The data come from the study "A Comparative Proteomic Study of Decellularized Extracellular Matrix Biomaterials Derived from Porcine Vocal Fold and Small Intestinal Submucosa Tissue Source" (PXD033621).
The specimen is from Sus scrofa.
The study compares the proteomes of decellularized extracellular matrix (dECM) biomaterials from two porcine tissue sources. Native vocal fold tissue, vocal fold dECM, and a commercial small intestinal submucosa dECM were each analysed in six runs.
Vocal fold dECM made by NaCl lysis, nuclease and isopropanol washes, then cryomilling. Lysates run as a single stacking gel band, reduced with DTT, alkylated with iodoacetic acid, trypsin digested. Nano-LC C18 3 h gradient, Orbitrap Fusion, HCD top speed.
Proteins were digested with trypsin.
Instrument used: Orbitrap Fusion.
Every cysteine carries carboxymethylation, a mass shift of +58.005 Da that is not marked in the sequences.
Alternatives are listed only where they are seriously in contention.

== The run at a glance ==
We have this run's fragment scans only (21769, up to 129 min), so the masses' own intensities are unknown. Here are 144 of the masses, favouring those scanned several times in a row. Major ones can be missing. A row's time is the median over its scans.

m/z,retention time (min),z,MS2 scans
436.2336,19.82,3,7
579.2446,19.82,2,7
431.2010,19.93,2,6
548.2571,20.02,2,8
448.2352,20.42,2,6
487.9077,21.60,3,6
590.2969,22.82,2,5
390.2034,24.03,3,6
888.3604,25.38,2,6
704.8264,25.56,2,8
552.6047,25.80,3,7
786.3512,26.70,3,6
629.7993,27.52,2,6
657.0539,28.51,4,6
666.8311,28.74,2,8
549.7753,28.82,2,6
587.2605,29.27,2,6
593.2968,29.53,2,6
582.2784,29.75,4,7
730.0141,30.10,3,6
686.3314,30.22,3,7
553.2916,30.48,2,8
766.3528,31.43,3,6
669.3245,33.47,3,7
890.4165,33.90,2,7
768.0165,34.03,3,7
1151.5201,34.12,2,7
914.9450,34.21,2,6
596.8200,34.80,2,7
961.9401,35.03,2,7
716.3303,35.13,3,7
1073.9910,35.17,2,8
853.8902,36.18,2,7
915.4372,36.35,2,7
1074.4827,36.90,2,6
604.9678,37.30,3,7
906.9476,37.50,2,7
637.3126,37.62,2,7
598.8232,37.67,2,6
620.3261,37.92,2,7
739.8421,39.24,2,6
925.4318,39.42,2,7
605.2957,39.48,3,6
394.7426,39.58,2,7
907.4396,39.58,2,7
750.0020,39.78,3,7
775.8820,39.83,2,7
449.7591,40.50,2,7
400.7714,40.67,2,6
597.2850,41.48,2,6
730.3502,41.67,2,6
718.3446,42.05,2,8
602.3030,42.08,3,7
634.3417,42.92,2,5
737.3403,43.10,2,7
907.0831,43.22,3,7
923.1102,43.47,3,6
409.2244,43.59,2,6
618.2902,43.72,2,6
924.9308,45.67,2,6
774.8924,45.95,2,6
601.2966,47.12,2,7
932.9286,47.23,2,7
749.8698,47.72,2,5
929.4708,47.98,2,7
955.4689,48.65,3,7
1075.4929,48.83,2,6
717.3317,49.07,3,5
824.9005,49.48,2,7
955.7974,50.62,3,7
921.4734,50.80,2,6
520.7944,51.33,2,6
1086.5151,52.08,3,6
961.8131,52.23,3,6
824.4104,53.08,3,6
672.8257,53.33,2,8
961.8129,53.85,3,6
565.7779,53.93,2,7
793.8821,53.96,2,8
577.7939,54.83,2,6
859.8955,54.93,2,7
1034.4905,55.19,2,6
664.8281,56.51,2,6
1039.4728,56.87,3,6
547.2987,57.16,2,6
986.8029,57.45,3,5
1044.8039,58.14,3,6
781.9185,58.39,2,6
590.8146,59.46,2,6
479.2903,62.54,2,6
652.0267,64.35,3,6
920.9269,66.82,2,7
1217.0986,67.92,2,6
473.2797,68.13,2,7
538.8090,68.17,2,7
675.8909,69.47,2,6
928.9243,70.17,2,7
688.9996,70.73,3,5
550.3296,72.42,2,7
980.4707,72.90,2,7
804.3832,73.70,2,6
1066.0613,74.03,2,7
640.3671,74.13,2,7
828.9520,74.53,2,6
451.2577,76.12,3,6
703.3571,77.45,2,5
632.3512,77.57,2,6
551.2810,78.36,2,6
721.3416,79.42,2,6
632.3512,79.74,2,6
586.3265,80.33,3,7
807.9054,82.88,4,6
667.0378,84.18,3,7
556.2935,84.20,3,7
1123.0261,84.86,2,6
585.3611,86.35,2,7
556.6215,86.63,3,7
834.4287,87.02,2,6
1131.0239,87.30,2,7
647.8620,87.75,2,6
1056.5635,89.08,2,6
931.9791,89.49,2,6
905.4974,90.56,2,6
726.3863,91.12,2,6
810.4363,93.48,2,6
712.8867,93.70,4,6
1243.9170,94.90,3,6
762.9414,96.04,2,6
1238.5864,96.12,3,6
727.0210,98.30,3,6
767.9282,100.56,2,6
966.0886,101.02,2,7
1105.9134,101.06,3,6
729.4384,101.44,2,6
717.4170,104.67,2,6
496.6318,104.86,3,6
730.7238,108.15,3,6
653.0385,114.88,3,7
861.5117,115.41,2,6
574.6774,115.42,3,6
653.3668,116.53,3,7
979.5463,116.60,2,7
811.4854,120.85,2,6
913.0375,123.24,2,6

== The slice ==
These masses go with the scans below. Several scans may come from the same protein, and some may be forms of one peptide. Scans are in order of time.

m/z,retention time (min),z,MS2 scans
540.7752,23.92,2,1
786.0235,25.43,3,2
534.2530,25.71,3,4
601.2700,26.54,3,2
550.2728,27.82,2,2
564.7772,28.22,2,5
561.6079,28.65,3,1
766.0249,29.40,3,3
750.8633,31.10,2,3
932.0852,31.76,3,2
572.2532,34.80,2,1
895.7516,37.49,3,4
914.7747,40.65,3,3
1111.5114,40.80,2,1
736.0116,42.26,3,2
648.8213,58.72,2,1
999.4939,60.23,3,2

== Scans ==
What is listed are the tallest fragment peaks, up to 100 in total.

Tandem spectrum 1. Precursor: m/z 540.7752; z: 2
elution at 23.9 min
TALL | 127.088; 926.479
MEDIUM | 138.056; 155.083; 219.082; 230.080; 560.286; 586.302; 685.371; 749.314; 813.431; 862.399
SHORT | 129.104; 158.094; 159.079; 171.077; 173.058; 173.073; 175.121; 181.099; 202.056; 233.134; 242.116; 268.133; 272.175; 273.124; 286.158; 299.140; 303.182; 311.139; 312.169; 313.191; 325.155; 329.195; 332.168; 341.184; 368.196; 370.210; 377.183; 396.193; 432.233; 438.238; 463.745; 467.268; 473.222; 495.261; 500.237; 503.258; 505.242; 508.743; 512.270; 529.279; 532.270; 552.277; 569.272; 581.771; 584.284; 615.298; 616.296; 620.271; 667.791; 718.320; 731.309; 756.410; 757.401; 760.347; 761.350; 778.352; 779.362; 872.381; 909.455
Labelled peaks: 127.088 -> a2 | 155.083 -> b2 | 158.094 -> y1-NH3 | 171.077 -> int. P(+15.99)G | 175.121 -> y1 | 242.116 -> int. P(+15.99)GA | 268.133 -> b3 | 272.175 -> y2 | 312.169 -> y3-NH3 | 325.155 -> b4 | 329.195 -> y3 | 341.184 -> int. P(+15.99)GAV | 368.196 -> a5 | 396.193 -> b5 | 438.238 -> int. PP(+15.99)GAV | 463.745 -> y10²⁺ | 467.268 -> a6 | 495.261 -> b6 | 512.270 -> y11²⁺ | 529.279 -> y5 | 532.270 -> precursor-NH3²⁺ | 569.272 -> y6-NH3 | 586.302 -> y6 | 685.371 -> y7 | 756.410 -> y8 | 813.431 -> y9 | 909.455 -> y10-NH3 | 926.479 -> y10
Best candidate: GPP(+15.99)GAVGP(+15.99)SGPR
Confidence: 0.75
Source protein: Collagen type III alpha 1 chain (COL3A1, A0A8D2BLC3), if the peptide is right

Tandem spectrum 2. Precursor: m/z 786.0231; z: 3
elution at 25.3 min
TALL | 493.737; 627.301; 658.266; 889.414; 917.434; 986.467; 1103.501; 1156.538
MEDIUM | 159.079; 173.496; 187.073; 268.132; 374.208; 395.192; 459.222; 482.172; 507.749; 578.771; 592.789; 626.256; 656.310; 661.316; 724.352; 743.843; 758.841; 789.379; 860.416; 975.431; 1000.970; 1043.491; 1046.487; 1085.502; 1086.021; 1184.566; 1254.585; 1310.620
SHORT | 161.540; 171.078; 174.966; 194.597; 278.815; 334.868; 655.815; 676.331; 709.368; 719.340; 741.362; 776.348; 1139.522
Labelled peaks: 159.079 -> a2 | 171.078 -> int. P(+15.99)G | 187.073 -> b2 | 268.132 -> int. P(+15.99)GP | 374.208 -> y4 | 493.737 -> y11²⁺ | 578.771 -> y13²⁺ | 627.301 -> y14²⁺ | 655.815 -> y15²⁺ | 719.340 -> y8 | 776.348 -> b8 | 889.414 -> y10 | 975.431 -> b11 | 986.467 -> y11 | 1043.491 -> y12 | 1046.487 -> b12 | 1085.502 -> y25²⁺ | 1103.501 -> b13 | 1139.522 -> y13-NH3 | 1156.538 -> y13 | 1310.620 -> y15
Best candidate: GEP(+15.99)GPQGHAGAAGPP(+15.99)GPP(+15.99)GSNGSP(+15.99)GGK
Confidence: 0.35
Source protein: Collagen type III alpha 1 chain (COL3A1, A0A8D2BLC3), if the peptide is right

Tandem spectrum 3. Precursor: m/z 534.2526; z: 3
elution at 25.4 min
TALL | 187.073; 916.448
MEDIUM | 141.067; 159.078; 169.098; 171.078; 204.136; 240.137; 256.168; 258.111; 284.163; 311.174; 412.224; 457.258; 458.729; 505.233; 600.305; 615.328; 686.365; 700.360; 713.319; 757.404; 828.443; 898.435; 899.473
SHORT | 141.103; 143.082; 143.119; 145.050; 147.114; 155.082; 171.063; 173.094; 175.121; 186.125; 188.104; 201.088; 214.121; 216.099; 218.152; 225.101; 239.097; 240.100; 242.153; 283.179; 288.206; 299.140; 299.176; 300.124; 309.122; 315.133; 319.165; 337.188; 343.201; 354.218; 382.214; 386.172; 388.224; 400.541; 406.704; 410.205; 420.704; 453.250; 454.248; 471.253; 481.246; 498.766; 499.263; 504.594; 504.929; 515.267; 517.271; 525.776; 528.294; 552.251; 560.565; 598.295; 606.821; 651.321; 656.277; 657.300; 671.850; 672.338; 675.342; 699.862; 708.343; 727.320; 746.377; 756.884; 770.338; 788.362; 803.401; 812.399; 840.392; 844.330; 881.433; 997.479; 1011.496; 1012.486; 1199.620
Labelled peaks: 147.114 -> y1 | 159.078 -> a2 | 186.125 -> y2-H2O | 187.073 -> b2 | 204.136 -> y2 | 216.099 -> int. AGS | 240.100 -> b3-H2O | 258.111 -> b3 | 284.163 -> int. P(+15.99)GI | 299.176 -> int. GP(+15.99)K | 315.133 -> b4 | 319.165 -> y3 | 412.224 -> int. P(+15.99)GP(+15.99)K | 458.729 -> y9²⁺ | 505.233 -> y5 | 515.267 -> y10²⁺ | 600.305 -> y12²⁺ | 672.338 -> y14²⁺ | 746.377 -> y7 | 803.401 -> y8 | 898.435 -> y9-H2O | 916.448 -> y9
Best candidate: GEAGSP(+15.99)GIP(+15.99)GP(+15.99)KGEDGK
Confidence: 0.75
Source protein: Collagen type III alpha 1 chain (COL3A1, A0A8D2BLC3), if the peptide is right

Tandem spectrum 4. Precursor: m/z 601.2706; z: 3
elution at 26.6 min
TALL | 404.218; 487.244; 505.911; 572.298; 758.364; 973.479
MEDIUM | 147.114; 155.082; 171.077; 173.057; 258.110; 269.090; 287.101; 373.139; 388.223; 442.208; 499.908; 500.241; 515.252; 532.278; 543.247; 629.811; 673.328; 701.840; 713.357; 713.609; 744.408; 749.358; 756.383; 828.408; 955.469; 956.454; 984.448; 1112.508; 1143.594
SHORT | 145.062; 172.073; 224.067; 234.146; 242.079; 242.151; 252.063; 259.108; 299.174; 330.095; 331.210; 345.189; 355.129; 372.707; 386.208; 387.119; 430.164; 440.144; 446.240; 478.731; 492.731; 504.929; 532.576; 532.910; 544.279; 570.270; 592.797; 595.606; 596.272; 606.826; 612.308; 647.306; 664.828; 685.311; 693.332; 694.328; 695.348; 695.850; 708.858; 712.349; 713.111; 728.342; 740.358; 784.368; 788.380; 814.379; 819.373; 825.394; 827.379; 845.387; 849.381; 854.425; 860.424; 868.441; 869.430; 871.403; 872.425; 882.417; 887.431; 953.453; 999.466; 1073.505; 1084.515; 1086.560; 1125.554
Labelled peaks: 145.062 -> a2 | 147.114 -> y1 | 171.077 -> int. P(+15.99)G | 172.073 -> int. GN | 173.057 -> b2 | 234.146 -> y2 | 258.110 -> int. P(+15.99)GS | 259.108 -> a3 | 269.090 -> b3-H2O | 287.101 -> b3 | 373.139 -> int. P(+15.99)GSD | 386.208 -> y4-H2O | 404.218 -> y4 | 430.164 -> int. P(+15.99)GSDG | 440.144 -> b5-NH3 | 442.208 -> int. P(+15.99)GRD | 478.731 -> y10-NH3²⁺ | 487.244 -> y10²⁺ | 505.911 -> y16³⁺ | 515.252 -> y6-NH3 | 532.278 -> y6 | 543.247 -> int. P(+15.99)GSDGL | 570.270 -> int. P(+15.99)GRDGA | 572.298 -> y12²⁺ | 595.606 -> precursor-NH3³⁺ | 629.811 -> y13²⁺ | 647.306 -> y7 | 673.328 -> y14²⁺ | 693.332 -> y15-NH3²⁺ | 701.840 -> y15²⁺ | 749.358 -> y16-H2O²⁺ | 758.364 -> y16²⁺ | 860.424 -> y9 | 955.469 -> y10-H2O | 956.454 -> y10-NH3 | 973.479 -> y10 | 1086.560 -> y11 | 1143.594 -> y12
Best candidate: DGNP(+15.99)GSDGLP(+15.99)GRDGAP(+15.99)GSK
Confidence: 0.75
Source protein: Collagen type III alpha 1 chain (COL3A1, A0A8D2BLC3), if the peptide is right

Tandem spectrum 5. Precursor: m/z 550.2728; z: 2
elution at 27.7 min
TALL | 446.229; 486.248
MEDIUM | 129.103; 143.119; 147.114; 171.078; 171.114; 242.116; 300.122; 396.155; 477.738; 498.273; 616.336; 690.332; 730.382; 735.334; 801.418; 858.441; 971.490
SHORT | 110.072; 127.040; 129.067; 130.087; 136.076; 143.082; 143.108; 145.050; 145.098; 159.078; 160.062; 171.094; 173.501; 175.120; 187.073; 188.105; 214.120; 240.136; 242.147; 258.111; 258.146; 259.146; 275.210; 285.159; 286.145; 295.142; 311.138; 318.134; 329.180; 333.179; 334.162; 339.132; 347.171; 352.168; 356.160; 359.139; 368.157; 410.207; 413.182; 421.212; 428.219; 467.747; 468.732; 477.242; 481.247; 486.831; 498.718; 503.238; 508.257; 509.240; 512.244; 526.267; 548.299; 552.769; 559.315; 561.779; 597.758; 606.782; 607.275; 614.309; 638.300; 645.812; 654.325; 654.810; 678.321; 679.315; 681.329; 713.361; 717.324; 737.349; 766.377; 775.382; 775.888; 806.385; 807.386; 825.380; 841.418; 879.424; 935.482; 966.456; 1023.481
Labelled peaks: 129.067 -> b2 | 129.103 -> y1-H2O | 130.087 -> y1-NH3 | 143.082 -> int. P(+15.99)G-CO | 143.119 -> int. GL-CO | 147.114 -> y1 | 159.078 -> int. GE-CO | 171.078 -> int. P(+15.99)G | 171.114 -> int. GL | 187.073 -> int. GE | 214.120 -> a3 | 242.116 -> b3 | 258.146 -> y2-H2O | 285.159 -> int. NGL | 300.122 -> int. P(+15.99)GE | 333.179 -> y3 | 352.168 -> b5-H2O | 356.160 -> int. P(+15.99)GAN | 413.182 -> int. P(+15.99)GANG | 421.212 -> y9-NH3²⁺ | 428.219 -> y4-H2O | 446.229 -> y4 | 477.242 -> y10-H2O²⁺ | 477.738 -> y10-NH3²⁺ | 486.248 -> y10²⁺ | 526.267 -> int. P(+15.99)GANGL | 559.315 -> y5 | 616.336 -> y6 | 654.325 -> b8 | 713.361 -> y7-NH3 | 730.382 -> y7 | 801.418 -> y8 | 806.385 -> b10-H2O | 841.418 -> y9-NH3 | 858.441 -> y9 | 971.490 -> y10
Best candidate: GAP(+15.99)GANGLP(+15.99)GEK
Confidence: 0.90
Source protein: Collagen type III alpha 1 chain (COL3A1, A0A8D2BLC3)

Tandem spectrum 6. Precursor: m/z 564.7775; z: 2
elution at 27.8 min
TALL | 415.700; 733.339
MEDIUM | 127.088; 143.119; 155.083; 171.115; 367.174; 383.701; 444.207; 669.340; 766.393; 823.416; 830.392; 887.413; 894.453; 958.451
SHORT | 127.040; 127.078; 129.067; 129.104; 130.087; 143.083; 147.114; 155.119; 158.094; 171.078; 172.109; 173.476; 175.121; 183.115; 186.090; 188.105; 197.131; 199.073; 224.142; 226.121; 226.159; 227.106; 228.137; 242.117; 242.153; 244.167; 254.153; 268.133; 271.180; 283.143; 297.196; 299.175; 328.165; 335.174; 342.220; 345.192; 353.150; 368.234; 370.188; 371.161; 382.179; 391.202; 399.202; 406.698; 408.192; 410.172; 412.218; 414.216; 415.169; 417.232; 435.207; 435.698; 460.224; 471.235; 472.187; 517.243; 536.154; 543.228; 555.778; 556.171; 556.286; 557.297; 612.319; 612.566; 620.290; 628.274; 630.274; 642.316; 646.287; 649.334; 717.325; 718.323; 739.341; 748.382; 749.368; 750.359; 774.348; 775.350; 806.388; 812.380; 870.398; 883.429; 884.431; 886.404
Labelled peaks: 127.088 -> int. GP-CO | 129.067 -> int. AG | 143.083 -> int. P(+15.99)G-CO | 143.119 -> a2 | 155.083 -> int. GP | 158.094 -> y1-NH3 | 171.078 -> int. P(+15.99)G | 171.115 -> b2 | 175.121 -> y1 | 224.142 -> b3-H2O | 226.121 -> int. AGP | 242.117 -> int. P(+15.99)GA | 242.153 -> b3 | 268.133 -> int. GPP(+15.99) | 271.180 -> a4 | 299.175 -> b4 | 335.174 -> y7-CH4SO²⁺ | 367.174 -> y7²⁺ | 383.701 -> y8-CH4SO²⁺ | 399.202 -> y4-NH3 | 415.169 -> int. PP(+15.99)GM(+15.99) | 415.700 -> y8²⁺ | 435.698 -> y9-NH3²⁺ | 444.207 -> y9²⁺ | 555.778 -> precursor-H2O²⁺ | 620.290 -> y6 | 649.334 -> b8-CH4SO | 669.340 -> y7-CH4SO | 733.339 -> y7 | 766.393 -> y8-CH4SO | 823.416 -> y9-CH4SO | 830.392 -> y8 | 887.413 -> y9 | 894.453 -> y10-CH4SO | 958.451 -> y10
Best candidate: GLAGPP(+15.99)GM(+15.99)P(+15.99)GAR
Confidence: 0.75
Source protein: Collagen type III alpha 1 chain (COL3A1, A0A8D2BLC3), if the peptide is right

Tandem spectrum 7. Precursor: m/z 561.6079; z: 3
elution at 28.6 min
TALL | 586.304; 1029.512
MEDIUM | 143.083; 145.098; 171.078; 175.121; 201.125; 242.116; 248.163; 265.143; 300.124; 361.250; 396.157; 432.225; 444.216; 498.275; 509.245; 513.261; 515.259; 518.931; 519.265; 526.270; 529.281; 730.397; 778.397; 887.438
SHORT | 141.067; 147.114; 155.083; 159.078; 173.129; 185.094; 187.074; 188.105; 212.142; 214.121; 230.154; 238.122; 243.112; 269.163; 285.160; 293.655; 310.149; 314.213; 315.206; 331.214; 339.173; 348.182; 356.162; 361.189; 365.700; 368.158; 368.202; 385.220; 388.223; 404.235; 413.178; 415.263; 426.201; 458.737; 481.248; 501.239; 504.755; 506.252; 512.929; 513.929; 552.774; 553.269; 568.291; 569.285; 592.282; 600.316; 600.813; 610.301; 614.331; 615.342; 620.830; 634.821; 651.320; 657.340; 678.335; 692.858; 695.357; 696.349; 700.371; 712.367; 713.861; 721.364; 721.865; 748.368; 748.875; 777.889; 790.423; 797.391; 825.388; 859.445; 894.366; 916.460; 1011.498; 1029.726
Labelled peaks: none
Best candidate: no peptide assigned

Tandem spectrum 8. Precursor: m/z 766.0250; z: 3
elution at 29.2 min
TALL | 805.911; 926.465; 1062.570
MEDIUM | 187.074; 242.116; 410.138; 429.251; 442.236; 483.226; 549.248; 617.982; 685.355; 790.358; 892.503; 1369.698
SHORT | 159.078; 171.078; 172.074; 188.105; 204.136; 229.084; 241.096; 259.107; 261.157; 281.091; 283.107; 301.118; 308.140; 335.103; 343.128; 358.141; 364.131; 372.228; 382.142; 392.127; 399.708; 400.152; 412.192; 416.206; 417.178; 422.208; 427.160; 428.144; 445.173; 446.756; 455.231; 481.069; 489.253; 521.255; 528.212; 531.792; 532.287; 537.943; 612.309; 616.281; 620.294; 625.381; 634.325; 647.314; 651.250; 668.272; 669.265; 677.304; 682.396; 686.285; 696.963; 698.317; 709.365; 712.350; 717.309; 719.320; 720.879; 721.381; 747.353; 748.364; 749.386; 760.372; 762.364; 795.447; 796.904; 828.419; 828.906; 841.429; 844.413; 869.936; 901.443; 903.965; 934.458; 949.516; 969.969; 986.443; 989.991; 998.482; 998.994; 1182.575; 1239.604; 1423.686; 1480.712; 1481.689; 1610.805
Labelled peaks: 159.078 -> a2 | 171.078 -> int. P(+15.99)G | 172.074 -> int. NG | 187.074 -> b2 | 204.136 -> y2 | 241.096 -> int. NGS-H2O | 242.116 -> int. P(+15.99)GA | 259.107 -> int. NGS | 283.107 -> b3-H2O | 301.118 -> b3 | 308.140 -> int. P(+15.99)GH | 358.141 -> b4 | 372.228 -> y4 | 417.178 -> a5 | 427.160 -> b5-H2O | 428.144 -> b5-NH3 | 429.251 -> y5 | 445.173 -> b5 | 446.756 -> y10²⁺ | 483.226 -> int. P(+15.99)GAP(+15.99)GA | 531.792 -> y12²⁺ | 549.248 -> int. P(+15.99)GAP(+15.99)GH | 625.381 -> y7 | 668.272 -> b8-H2O | 682.396 -> y8 | 685.355 -> y15²⁺ | 686.285 -> b8 | 720.879 -> y16²⁺ | 721.381 -> y16²⁺ iso1 | 749.386 -> y17²⁺ | 795.447 -> y9 | 805.911 -> y18²⁺ | 841.429 -> y19²⁺ | 869.936 -> y20²⁺ | 892.503 -> y10 | 926.465 -> y21²⁺ | 949.516 -> y11 | 998.482 -> y23²⁺ | 1062.570 -> y12 | 1369.698 -> y15 | 1610.805 -> y18
Best candidate: GENGSP(+15.99)GAP(+15.99)GAP(+15.99)GHP(+15.99)GPP(+15.99)GPVGPAGK
Confidence: 0.75
Source protein: Collagen type III alpha 1 chain (COL3A1, A0A8D2BLC3), if the peptide is right

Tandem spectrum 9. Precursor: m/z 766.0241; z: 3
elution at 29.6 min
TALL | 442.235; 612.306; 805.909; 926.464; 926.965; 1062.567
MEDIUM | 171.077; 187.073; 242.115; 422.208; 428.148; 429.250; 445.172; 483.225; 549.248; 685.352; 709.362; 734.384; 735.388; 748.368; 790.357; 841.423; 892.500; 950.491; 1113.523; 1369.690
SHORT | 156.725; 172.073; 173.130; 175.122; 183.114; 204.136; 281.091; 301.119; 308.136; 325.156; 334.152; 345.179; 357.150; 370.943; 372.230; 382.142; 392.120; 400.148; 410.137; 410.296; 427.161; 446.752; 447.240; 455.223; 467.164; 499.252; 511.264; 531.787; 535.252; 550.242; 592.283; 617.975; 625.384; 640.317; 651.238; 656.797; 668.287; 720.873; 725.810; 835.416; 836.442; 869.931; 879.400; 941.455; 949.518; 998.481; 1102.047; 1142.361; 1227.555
Labelled peaks: 187.073 -> b2 | 204.136 -> y2 | 242.115 -> int. P(+15.99)GA | 301.119 -> b3 | 308.136 -> int. P(+15.99)GH | 325.156 -> int. GPP(+15.99)G | 372.230 -> y4 | 427.161 -> b5-H2O | 428.148 -> b5-NH3 | 429.250 -> y5 | 445.172 -> b5 | 446.752 -> y10²⁺ | 483.225 -> int. P(+15.99)GAP(+15.99)GA | 531.787 -> y12²⁺ | 535.252 -> int. P(+15.99)GPP(+15.99)GP | 549.248 -> int. P(+15.99)GAP(+15.99)GH | 685.352 -> y15²⁺ | 720.873 -> y16²⁺ | 805.909 -> y18²⁺ | 841.423 -> y19²⁺ | 869.931 -> y20²⁺ | 892.500 -> y10 | 926.464 -> y21²⁺ | 926.965 -> y21²⁺ iso1 | 949.518 -> y11 | 998.481 -> y23²⁺ | 1062.567 -> y12 | 1369.690 -> y15
Best candidate: GENGSP(+15.99)GAP(+15.99)GAP(+15.99)GHP(+15.99)GPP(+15.99)GPVGPAGK
Confidence: 0.65
Source protein: Collagen type III alpha 1 chain (COL3A1, A0A8D2BLC3), if the peptide is right

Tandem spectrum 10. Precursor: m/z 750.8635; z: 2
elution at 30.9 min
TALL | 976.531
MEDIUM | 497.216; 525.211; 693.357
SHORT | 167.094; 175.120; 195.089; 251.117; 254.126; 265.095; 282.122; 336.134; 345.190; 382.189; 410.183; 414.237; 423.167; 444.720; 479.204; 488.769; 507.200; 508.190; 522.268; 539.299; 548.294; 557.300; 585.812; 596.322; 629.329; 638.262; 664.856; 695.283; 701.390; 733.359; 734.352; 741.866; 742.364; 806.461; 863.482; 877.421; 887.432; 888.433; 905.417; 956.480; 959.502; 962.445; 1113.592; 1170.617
Labelled peaks: 167.094 -> int. GH-CO | 175.120 -> y1 | 195.089 -> int. GH | 251.117 -> int. HP(+15.99) | 282.122 -> int. SGH | 488.769 -> y10²⁺ | 497.216 -> a6 | 507.200 -> b6-H2O | 522.268 -> y5-NH3 | 525.211 -> b6 | 539.299 -> y5 | 557.300 -> y11²⁺ | 585.812 -> y12²⁺ | 596.322 -> y6 | 629.329 -> y13²⁺ | 638.262 -> b7 | 693.357 -> y15²⁺ | 695.283 -> b8 | 741.866 -> precursor-H2O²⁺ | 742.364 -> precursor-NH3²⁺ | 806.461 -> y8 | 863.482 -> y9 | 877.421 -> a10 | 905.417 -> b10 | 959.502 -> y10-NH3 | 962.445 -> b11 | 976.531 -> y10 | 1113.592 -> y11 | 1170.617 -> y12
Best candidate: DGASGHP(+15.99)GPIGPP(+15.99)GPR
Confidence: 0.50
Other possibilities: DGASGHP(+15.99)GPIGPPGP(+15.99)R (0.25)
Source protein: Collagen type III alpha 1 chain (COL3A1, A0A8D2BLC3), if the peptide is right

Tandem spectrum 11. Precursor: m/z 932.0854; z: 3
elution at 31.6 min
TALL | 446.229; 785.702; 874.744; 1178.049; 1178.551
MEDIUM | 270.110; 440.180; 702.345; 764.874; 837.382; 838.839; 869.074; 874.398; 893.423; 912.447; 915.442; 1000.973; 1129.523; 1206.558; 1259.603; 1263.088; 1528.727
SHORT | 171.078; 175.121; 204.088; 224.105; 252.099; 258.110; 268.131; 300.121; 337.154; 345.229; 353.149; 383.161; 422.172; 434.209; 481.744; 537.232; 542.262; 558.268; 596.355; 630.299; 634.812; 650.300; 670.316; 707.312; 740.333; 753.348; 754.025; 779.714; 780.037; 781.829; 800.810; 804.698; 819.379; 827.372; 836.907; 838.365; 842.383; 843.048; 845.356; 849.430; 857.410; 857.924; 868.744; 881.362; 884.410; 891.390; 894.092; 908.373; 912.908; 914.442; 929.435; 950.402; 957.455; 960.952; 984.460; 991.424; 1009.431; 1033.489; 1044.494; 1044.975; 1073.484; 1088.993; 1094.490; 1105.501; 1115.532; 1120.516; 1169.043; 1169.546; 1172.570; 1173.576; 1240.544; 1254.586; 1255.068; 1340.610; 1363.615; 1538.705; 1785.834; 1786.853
Labelled peaks: 171.078 -> int. P(+15.99)G | 252.099 -> b3-H2O | 258.110 -> int. P(+15.99)GS | 268.131 -> int. GPP(+15.99) | 270.110 -> b3 | 300.121 -> int. P(+15.99)GE | 383.161 -> b4 | 422.172 -> b5-H2O | 440.180 -> b5 | 446.229 -> y4 | 537.232 -> b6 | 542.262 -> int. P(+15.99)KGDAG | 558.268 -> y11²⁺ | 630.299 -> y13²⁺ | 702.345 -> y7 | 707.312 -> b8 | 764.874 -> y16²⁺ | 836.907 -> y18²⁺ | 874.398 -> y9 | 874.744 -> y29³⁺ | 881.362 -> b10 | 884.410 -> y19-H2O²⁺ | 893.423 -> y19²⁺ | 957.455 -> y21²⁺ | 960.952 -> b22²⁺ | 991.424 -> b12-H2O | 1000.973 -> y22²⁺ | 1009.431 -> b12 | 1044.494 -> y23²⁺ | 1073.484 -> b25-H2O²⁺ | 1115.532 -> y11 | 1120.516 -> y25-H2O²⁺ | 1129.523 -> y25²⁺ | 1169.043 -> y26-H2O²⁺ | 1169.546 -> y26-NH3²⁺ | 1172.570 -> y12 | 1173.576 -> y12 iso1 | 1178.049 -> y26²⁺ | 1178.551 -> y26²⁺ iso1 | 1206.558 -> y27²⁺ | 1254.586 -> y28-NH3²⁺ | 1259.603 -> y13 | 1263.088 -> y28²⁺ | 1528.727 -> y16 | 1785.834 -> y19 | 1786.853 -> y19 iso1
Best candidate: DGPP(+15.99)GPP(+15.99)GSSGAP(+15.99)GSP(+15.99)GVSGP(+15.99)KGDAGQP(+15.99)GEK
Confidence: 0.75
Source protein: Collagen type III alpha 1 chain (COL3A1, A0A8D2BLC3), if the peptide is right

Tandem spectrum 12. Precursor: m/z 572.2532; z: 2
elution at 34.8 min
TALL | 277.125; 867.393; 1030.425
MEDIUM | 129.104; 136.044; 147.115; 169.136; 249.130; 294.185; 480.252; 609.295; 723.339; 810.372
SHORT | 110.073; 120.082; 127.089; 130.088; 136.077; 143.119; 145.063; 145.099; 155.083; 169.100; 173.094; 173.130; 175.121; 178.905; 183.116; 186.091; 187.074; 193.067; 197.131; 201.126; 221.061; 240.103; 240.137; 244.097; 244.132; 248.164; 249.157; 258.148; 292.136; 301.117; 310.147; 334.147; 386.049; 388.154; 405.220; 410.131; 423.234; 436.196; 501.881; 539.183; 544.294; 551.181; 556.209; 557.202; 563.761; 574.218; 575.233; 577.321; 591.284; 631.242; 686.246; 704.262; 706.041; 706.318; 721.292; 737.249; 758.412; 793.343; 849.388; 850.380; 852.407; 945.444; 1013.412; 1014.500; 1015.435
Labelled peaks: 120.082 -> F immonium | 129.104 -> y1-H2O | 130.088 -> y1-NH3 | 145.063 -> int. GS | 147.115 -> y1 | 187.074 -> int. EG | 193.067 -> int. M(+31.99)G-CO | 221.061 -> int. M(+31.99)G | 244.097 -> int. NE | 249.130 -> a2 | 277.125 -> b2 | 294.185 -> y2 | 301.117 -> int. NEG | 334.147 -> b3 | 388.154 -> int. GSNE | 405.220 -> y3-H2O | 480.252 -> y4 | 591.284 -> y5-H2O | 609.295 -> y5 | 704.262 -> b7-NH3 | 706.318 -> y6-NH3 | 721.292 -> b7 | 723.339 -> y6 | 793.343 -> y7-NH3 | 810.372 -> y7 | 849.388 -> y8-H2O | 867.393 -> y8 | 1030.425 -> y9
Best candidate: LM(+31.99)GSNEGEFK
Confidence: 0.90
Source protein: Collagen type III alpha 1 chain (COL3A1, A0A8D2BLC3)

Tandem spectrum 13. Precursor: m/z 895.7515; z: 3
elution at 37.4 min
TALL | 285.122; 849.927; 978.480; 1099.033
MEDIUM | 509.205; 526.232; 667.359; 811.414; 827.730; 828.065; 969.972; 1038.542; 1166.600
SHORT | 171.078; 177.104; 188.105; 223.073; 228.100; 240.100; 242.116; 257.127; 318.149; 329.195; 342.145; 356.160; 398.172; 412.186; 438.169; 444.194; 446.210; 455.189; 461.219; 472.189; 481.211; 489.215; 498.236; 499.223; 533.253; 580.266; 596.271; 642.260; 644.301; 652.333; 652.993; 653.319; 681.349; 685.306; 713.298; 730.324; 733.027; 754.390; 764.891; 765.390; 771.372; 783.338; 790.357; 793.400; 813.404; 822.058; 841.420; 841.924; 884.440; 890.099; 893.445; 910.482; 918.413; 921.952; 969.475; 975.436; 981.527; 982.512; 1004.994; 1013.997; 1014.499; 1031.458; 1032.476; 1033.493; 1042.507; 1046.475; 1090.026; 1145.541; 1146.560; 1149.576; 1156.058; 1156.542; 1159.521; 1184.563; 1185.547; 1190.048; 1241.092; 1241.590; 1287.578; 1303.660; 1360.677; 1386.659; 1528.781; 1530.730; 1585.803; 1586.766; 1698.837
Labelled peaks: 171.078 -> int. P(+15.99)G | 177.104 -> a2 | 228.100 -> int. NP(+15.99) | 242.116 -> int. P(+15.99)GA | 257.127 -> int. QGA | 285.122 -> int. P(+15.99)GN | 318.149 -> b3 | 329.195 -> y3 | 342.145 -> int. GNP(+15.99)G | 356.160 -> int. NP(+15.99)GA | 398.172 -> int. P(+15.99)GNP(+15.99) | 412.186 -> int. P(+15.99)GAP(+15.99)G | 455.189 -> int. P(+15.99)GNP(+15.99)G | 461.219 -> a5 | 472.189 -> b5-NH3 | 489.215 -> b5 | 499.223 -> int. P(+15.99)GAP(+15.99)GS | 526.232 -> int. P(+15.99)GNP(+15.99)GA | 533.253 -> int. P(+15.99)GPAGH | 642.260 -> b7-NH3 | 652.333 -> y14²⁺ | 667.359 -> y7 | 713.298 -> b8-NH3 | 730.324 -> b8 | 754.390 -> y8 | 764.891 -> y17²⁺ | 765.390 -> y17²⁺ iso1 | 793.400 -> y18²⁺ | 811.414 -> y9 | 827.730 -> y28³⁺ | 828.065 -> y28³⁺ iso1 | 841.420 -> y19-NH3²⁺ | 841.924 -> y19-NH3²⁺ iso1 | 849.927 -> y19²⁺ | 884.440 -> y20-H2O²⁺ | 893.445 -> y20²⁺ | 910.482 -> y10 | 921.952 -> y21²⁺ | 969.475 -> y22-H2O²⁺ | 969.972 -> y22-NH3²⁺ | 978.480 -> y22²⁺ | 981.527 -> y11 | 1004.994 -> y23-H2O²⁺ | 1013.997 -> y23²⁺ | 1014.499 -> y23²⁺ iso1 | 1033.493 -> y24-H2O²⁺ | 1038.542 -> y12 | 1042.507 -> y24²⁺ | 1090.026 -> y25-H2O²⁺ | 1099.033 -> y25²⁺ | 1149.576 -> y13-NH3 | 1156.058 -> y26²⁺ | 1166.600 -> y13 | 1184.563 -> y27²⁺ | 1241.092 -> y28²⁺ | 1241.590 -> y28²⁺ iso1 | 1303.660 -> y14 | 1360.677 -> y15 | 1528.781 -> y17 | 1585.803 -> y18 | 1698.837 -> y19
Best candidate: GFP(+15.99)GNP(+15.99)GAP(+15.99)GSP(+15.99)GPAGHQGAVGSP(+15.99)GPAGPR
Confidence: 0.70
Source protein: Collagen type III alpha 1 chain (COL3A1, A0A8D2BLC3), if the peptide is right

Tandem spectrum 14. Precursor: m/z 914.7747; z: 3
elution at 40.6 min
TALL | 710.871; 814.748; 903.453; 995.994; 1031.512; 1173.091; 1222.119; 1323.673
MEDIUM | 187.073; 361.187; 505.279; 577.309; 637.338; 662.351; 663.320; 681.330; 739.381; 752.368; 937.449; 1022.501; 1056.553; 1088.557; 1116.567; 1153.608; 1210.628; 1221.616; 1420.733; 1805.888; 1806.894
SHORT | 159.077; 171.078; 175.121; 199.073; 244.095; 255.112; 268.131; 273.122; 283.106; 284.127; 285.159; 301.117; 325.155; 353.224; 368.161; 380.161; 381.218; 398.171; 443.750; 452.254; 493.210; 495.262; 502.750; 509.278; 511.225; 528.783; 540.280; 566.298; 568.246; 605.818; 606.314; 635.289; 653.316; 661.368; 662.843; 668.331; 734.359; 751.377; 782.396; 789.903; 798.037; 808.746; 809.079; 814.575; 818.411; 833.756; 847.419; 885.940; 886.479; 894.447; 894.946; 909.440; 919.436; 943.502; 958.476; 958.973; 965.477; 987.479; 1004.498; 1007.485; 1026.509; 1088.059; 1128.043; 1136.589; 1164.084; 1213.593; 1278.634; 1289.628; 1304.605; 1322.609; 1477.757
Labelled peaks: none
Best candidate: no peptide assigned

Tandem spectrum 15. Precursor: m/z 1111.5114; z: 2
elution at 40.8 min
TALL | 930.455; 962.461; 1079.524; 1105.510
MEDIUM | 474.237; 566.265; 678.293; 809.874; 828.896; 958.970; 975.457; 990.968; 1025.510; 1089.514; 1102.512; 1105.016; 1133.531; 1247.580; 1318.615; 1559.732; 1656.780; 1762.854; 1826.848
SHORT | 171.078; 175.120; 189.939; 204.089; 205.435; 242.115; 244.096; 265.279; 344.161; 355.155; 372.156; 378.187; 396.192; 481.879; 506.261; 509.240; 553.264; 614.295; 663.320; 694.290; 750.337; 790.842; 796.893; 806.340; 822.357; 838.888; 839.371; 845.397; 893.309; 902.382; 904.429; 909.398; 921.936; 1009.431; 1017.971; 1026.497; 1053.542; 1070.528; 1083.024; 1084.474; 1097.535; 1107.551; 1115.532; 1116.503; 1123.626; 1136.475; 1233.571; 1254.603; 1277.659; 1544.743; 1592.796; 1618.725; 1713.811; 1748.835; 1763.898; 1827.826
Labelled peaks: 171.078 -> b2 | 175.120 -> y1 | 242.115 -> b3 | 344.161 -> y3-NH3 | 378.187 -> b5-H2O | 396.192 -> b5 | 474.237 -> y4 | 509.240 -> b6 | 566.265 -> b7 | 614.295 -> y6-CH4SO | 663.320 -> b8 | 678.293 -> y6 | 796.893 -> y17-CH4SO²⁺ | 828.896 -> y17²⁺ | 904.429 -> b11 | 930.455 -> y20-CH4SO²⁺ | 958.970 -> y21-CH4SO²⁺ | 962.461 -> y20²⁺ | 975.457 -> b12 | 990.968 -> y21²⁺ | 1017.971 -> y22-NH3²⁺ | 1025.510 -> y10-CH4SO | 1026.497 -> y22²⁺ | 1079.524 -> precursor-CH4SO²⁺ | 1083.024 -> y23²⁺ | 1089.514 -> y10 | 1102.512 -> precursor-H2O²⁺ | 1115.532 -> b14-H2O | 1133.531 -> b14 | 1247.580 -> y12 | 1318.615 -> y13 | 1544.743 -> b18 | 1559.732 -> y16 | 1656.780 -> y17 | 1713.811 -> y18 | 1762.854 -> y19-CH4SO | 1826.848 -> y19
Best candidate: GP(+15.99)AGPP(+15.99)GPP(+15.99)GAAGTP(+15.99)GLQGM(+15.99)P(+15.99)GER
Confidence: 0.75
Source protein: Collagen type III alpha 1 chain (COL3A1, A0A8D2BLC3), if the peptide is right

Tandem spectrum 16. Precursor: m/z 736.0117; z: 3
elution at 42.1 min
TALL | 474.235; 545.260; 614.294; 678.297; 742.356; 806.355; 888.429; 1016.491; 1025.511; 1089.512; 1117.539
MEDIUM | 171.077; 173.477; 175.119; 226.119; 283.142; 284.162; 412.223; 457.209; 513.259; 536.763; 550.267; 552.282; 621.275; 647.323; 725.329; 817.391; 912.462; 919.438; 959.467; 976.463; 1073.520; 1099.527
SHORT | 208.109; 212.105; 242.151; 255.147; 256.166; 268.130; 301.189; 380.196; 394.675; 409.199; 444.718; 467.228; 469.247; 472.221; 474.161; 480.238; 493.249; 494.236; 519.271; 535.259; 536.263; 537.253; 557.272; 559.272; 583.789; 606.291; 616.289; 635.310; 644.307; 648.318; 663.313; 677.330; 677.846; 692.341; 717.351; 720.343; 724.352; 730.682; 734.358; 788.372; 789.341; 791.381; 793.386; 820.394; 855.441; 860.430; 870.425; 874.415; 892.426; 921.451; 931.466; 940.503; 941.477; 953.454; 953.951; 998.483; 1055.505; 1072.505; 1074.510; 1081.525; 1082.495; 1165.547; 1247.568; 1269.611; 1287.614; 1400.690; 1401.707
Labelled peaks: 171.077 -> int. P(+15.99)G | 175.119 -> y1 | 208.109 -> b3-H2O | 226.119 -> b3 | 242.151 -> int. LQ | 255.147 -> a4 | 268.130 -> int. GPP(+15.99) | 283.142 -> b4 | 284.162 -> int. P(+15.99)GL | 380.196 -> b5 | 394.675 -> y7-H2O²⁺ | 412.223 -> int. P(+15.99)GLQ | 457.209 -> y4-NH3 | 467.228 -> int. PP(+15.99)GAAG | 469.247 -> int. P(+15.99)GLQG | 474.235 -> y4 | 493.249 -> b6 | 513.259 -> y10-CH4SO²⁺ | 535.259 -> int. PP(+15.99)GPP(+15.99)G | 545.260 -> y10²⁺ | 550.267 -> b7 | 557.272 -> y5-CH4SO | 614.294 -> y6-CH4SO | 621.275 -> y5 | 647.323 -> b8 | 678.297 -> y6 | 742.356 -> b9-H2O | 806.355 -> y7 | 817.391 -> b10 | 855.441 -> y8-CH4SO | 860.430 -> a11 | 870.425 -> b11-H2O | 888.429 -> b11 | 912.462 -> y9-CH4SO | 919.438 -> y8 | 931.466 -> a12 | 953.454 -> y20-H2O²⁺ | 953.951 -> y20-NH3²⁺ | 959.467 -> b12 | 976.463 -> y9 | 998.483 -> b13-H2O | 1016.491 -> b13 | 1025.511 -> y10-CH4SO | 1089.512 -> y10 | 1099.527 -> b14-H2O | 1117.539 -> b14 | 1247.568 -> y12 | 1269.611 -> b16-H2O | 1287.614 -> b16 | 1400.690 -> b17
Best candidate: GPAGPP(+15.99)GPP(+15.99)GAAGTP(+15.99)GLQGM(+15.99)P(+15.99)GER
Confidence: 0.70
Source protein: Collagen type III alpha 1 chain (COL3A1, A0A8D2BLC3), if the peptide is right

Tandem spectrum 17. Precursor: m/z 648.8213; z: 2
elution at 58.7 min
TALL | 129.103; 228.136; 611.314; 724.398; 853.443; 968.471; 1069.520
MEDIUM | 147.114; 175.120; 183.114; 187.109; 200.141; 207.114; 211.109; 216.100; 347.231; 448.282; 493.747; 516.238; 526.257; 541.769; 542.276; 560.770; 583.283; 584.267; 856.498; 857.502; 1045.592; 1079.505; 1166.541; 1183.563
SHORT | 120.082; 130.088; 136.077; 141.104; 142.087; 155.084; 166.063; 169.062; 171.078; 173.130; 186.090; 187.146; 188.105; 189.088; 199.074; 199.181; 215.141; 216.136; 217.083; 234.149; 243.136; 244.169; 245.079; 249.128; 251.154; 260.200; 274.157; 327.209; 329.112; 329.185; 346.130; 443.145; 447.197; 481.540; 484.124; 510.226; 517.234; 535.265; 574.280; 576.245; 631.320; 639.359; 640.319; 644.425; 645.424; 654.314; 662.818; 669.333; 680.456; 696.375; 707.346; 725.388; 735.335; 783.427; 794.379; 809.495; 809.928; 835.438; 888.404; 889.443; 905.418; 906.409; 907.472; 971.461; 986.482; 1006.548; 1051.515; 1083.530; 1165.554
Labelled peaks: 129.103 -> y1-H2O | 130.088 -> y1-NH3 | 147.114 -> y1 | 171.078 -> int. TS-H2O | 188.105 -> int. NT-CO | 189.088 -> int. TS | 199.074 -> int. TD-H2O | 200.141 -> a2 | 211.109 -> b2-NH3 | 215.141 -> int. EI-CO | 216.100 -> int. NT | 217.083 -> int. TD | 228.136 -> b2 | 243.136 -> int. EI | 245.079 -> int. DE | 260.200 -> y2 | 329.185 -> b3 | 346.130 -> int. TDE | 347.231 -> y3 | 448.282 -> y4 | 526.257 -> y9-H2O²⁺ | 535.265 -> y9²⁺ | 583.283 -> y10-H2O²⁺ | 611.314 -> y5 | 640.319 -> precursor-NH3²⁺ | 724.398 -> y6 | 835.438 -> y7-H2O | 853.443 -> y7 | 968.471 -> y8 | 1051.515 -> y9-H2O | 1069.520 -> y9 | 1165.554 -> y10-H2O | 1166.541 -> y10-NH3 | 1183.563 -> y10
Best candidate: INTDEIM(+31.99)TSLK
Confidence: 0.90
Source protein: Collagen type III alpha 1 chain (COL3A1, A0A8D2BLC3)

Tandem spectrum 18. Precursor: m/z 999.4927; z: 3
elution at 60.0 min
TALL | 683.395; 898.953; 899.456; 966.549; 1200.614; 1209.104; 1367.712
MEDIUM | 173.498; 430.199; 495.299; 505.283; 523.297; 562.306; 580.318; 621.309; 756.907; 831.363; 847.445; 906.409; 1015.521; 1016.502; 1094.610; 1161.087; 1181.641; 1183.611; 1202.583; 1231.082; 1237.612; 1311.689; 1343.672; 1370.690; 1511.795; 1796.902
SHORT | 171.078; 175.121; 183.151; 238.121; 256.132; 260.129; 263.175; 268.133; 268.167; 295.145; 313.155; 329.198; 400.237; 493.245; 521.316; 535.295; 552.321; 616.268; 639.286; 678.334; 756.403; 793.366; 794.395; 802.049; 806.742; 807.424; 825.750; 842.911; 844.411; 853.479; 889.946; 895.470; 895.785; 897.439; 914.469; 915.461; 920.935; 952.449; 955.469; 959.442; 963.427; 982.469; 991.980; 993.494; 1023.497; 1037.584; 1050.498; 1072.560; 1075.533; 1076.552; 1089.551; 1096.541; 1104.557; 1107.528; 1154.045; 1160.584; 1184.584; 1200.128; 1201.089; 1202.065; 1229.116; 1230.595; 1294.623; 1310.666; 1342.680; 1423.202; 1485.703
Labelled peaks: none
Best candidate: no reliable match

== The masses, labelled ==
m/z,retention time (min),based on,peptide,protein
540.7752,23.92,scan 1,GPP(+15.99)GAVGP(+15.99)SGPR (uncertain),"COL3A1, if the peptide is right"
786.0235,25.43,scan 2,GEP(+15.99)GPQGHAGAAGPP(+15.99)GPP(+15.99)GSNGSP(+15.99)GGK (only a guess),"COL3A1, if the peptide is right"
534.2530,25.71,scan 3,GEAGSP(+15.99)GIP(+15.99)GP(+15.99)KGEDGK (uncertain),"COL3A1, if the peptide is right"
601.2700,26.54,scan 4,DGNP(+15.99)GSDGLP(+15.99)GRDGAP(+15.99)GSK (uncertain),"COL3A1, if the peptide is right"
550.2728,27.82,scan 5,GAP(+15.99)GANGLP(+15.99)GEK,COL3A1
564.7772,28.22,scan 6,GLAGPP(+15.99)GM(+15.99)P(+15.99)GAR (uncertain),"COL3A1, if the peptide is right"
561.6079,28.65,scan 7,unknown,-
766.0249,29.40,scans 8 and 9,GENGSP(+15.99)GAP(+15.99)GAP(+15.99)GHP(+15.99)GPP(+15.99)GPVGPAGK (uncertain),"COL3A1, if the peptide is right"
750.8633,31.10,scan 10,DGASGHP(+15.99)GPIGPP(+15.99)GPR (only a guess),"COL3A1, if the peptide is right"
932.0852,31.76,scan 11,DGPP(+15.99)GPP(+15.99)GSSGAP(+15.99)GSP(+15.99)GVSGP(+15.99)KGDAGQP(+15.99)GEK (uncertain),"COL3A1, if the peptide is right"
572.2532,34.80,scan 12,LM(+31.99)GSNEGEFK,COL3A1
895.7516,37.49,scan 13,GFP(+15.99)GNP(+15.99)GAP(+15.99)GSP(+15.99)GPAGHQGAVGSP(+15.99)GPAGPR (uncertain),"COL3A1, if the peptide is right"
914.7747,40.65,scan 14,unknown,-
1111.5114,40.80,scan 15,GP(+15.99)AGPP(+15.99)GPP(+15.99)GAAGTP(+15.99)GLQGM(+15.99)P(+15.99)GER (uncertain),"COL3A1, if the peptide is right"
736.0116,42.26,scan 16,GPAGPP(+15.99)GPP(+15.99)GAAGTP(+15.99)GLQGM(+15.99)P(+15.99)GER (uncertain),"COL3A1, if the peptide is right"
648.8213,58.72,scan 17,INTDEIM(+31.99)TSLK,COL3A1
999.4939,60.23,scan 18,unknown,-

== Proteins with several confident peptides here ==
- Scans 5, 12 and 17: 3 peptides of Collagen type III alpha 1 chain (COL3A1, A0A8D2BLC3). These scans cover residues 498-509, 1234-1244 and 1397-1406 of its 1471 residues. Scans 1, 2, 3, 4, 6, 8, 9, 10, 11, 13, 15 and 16 may belong here too.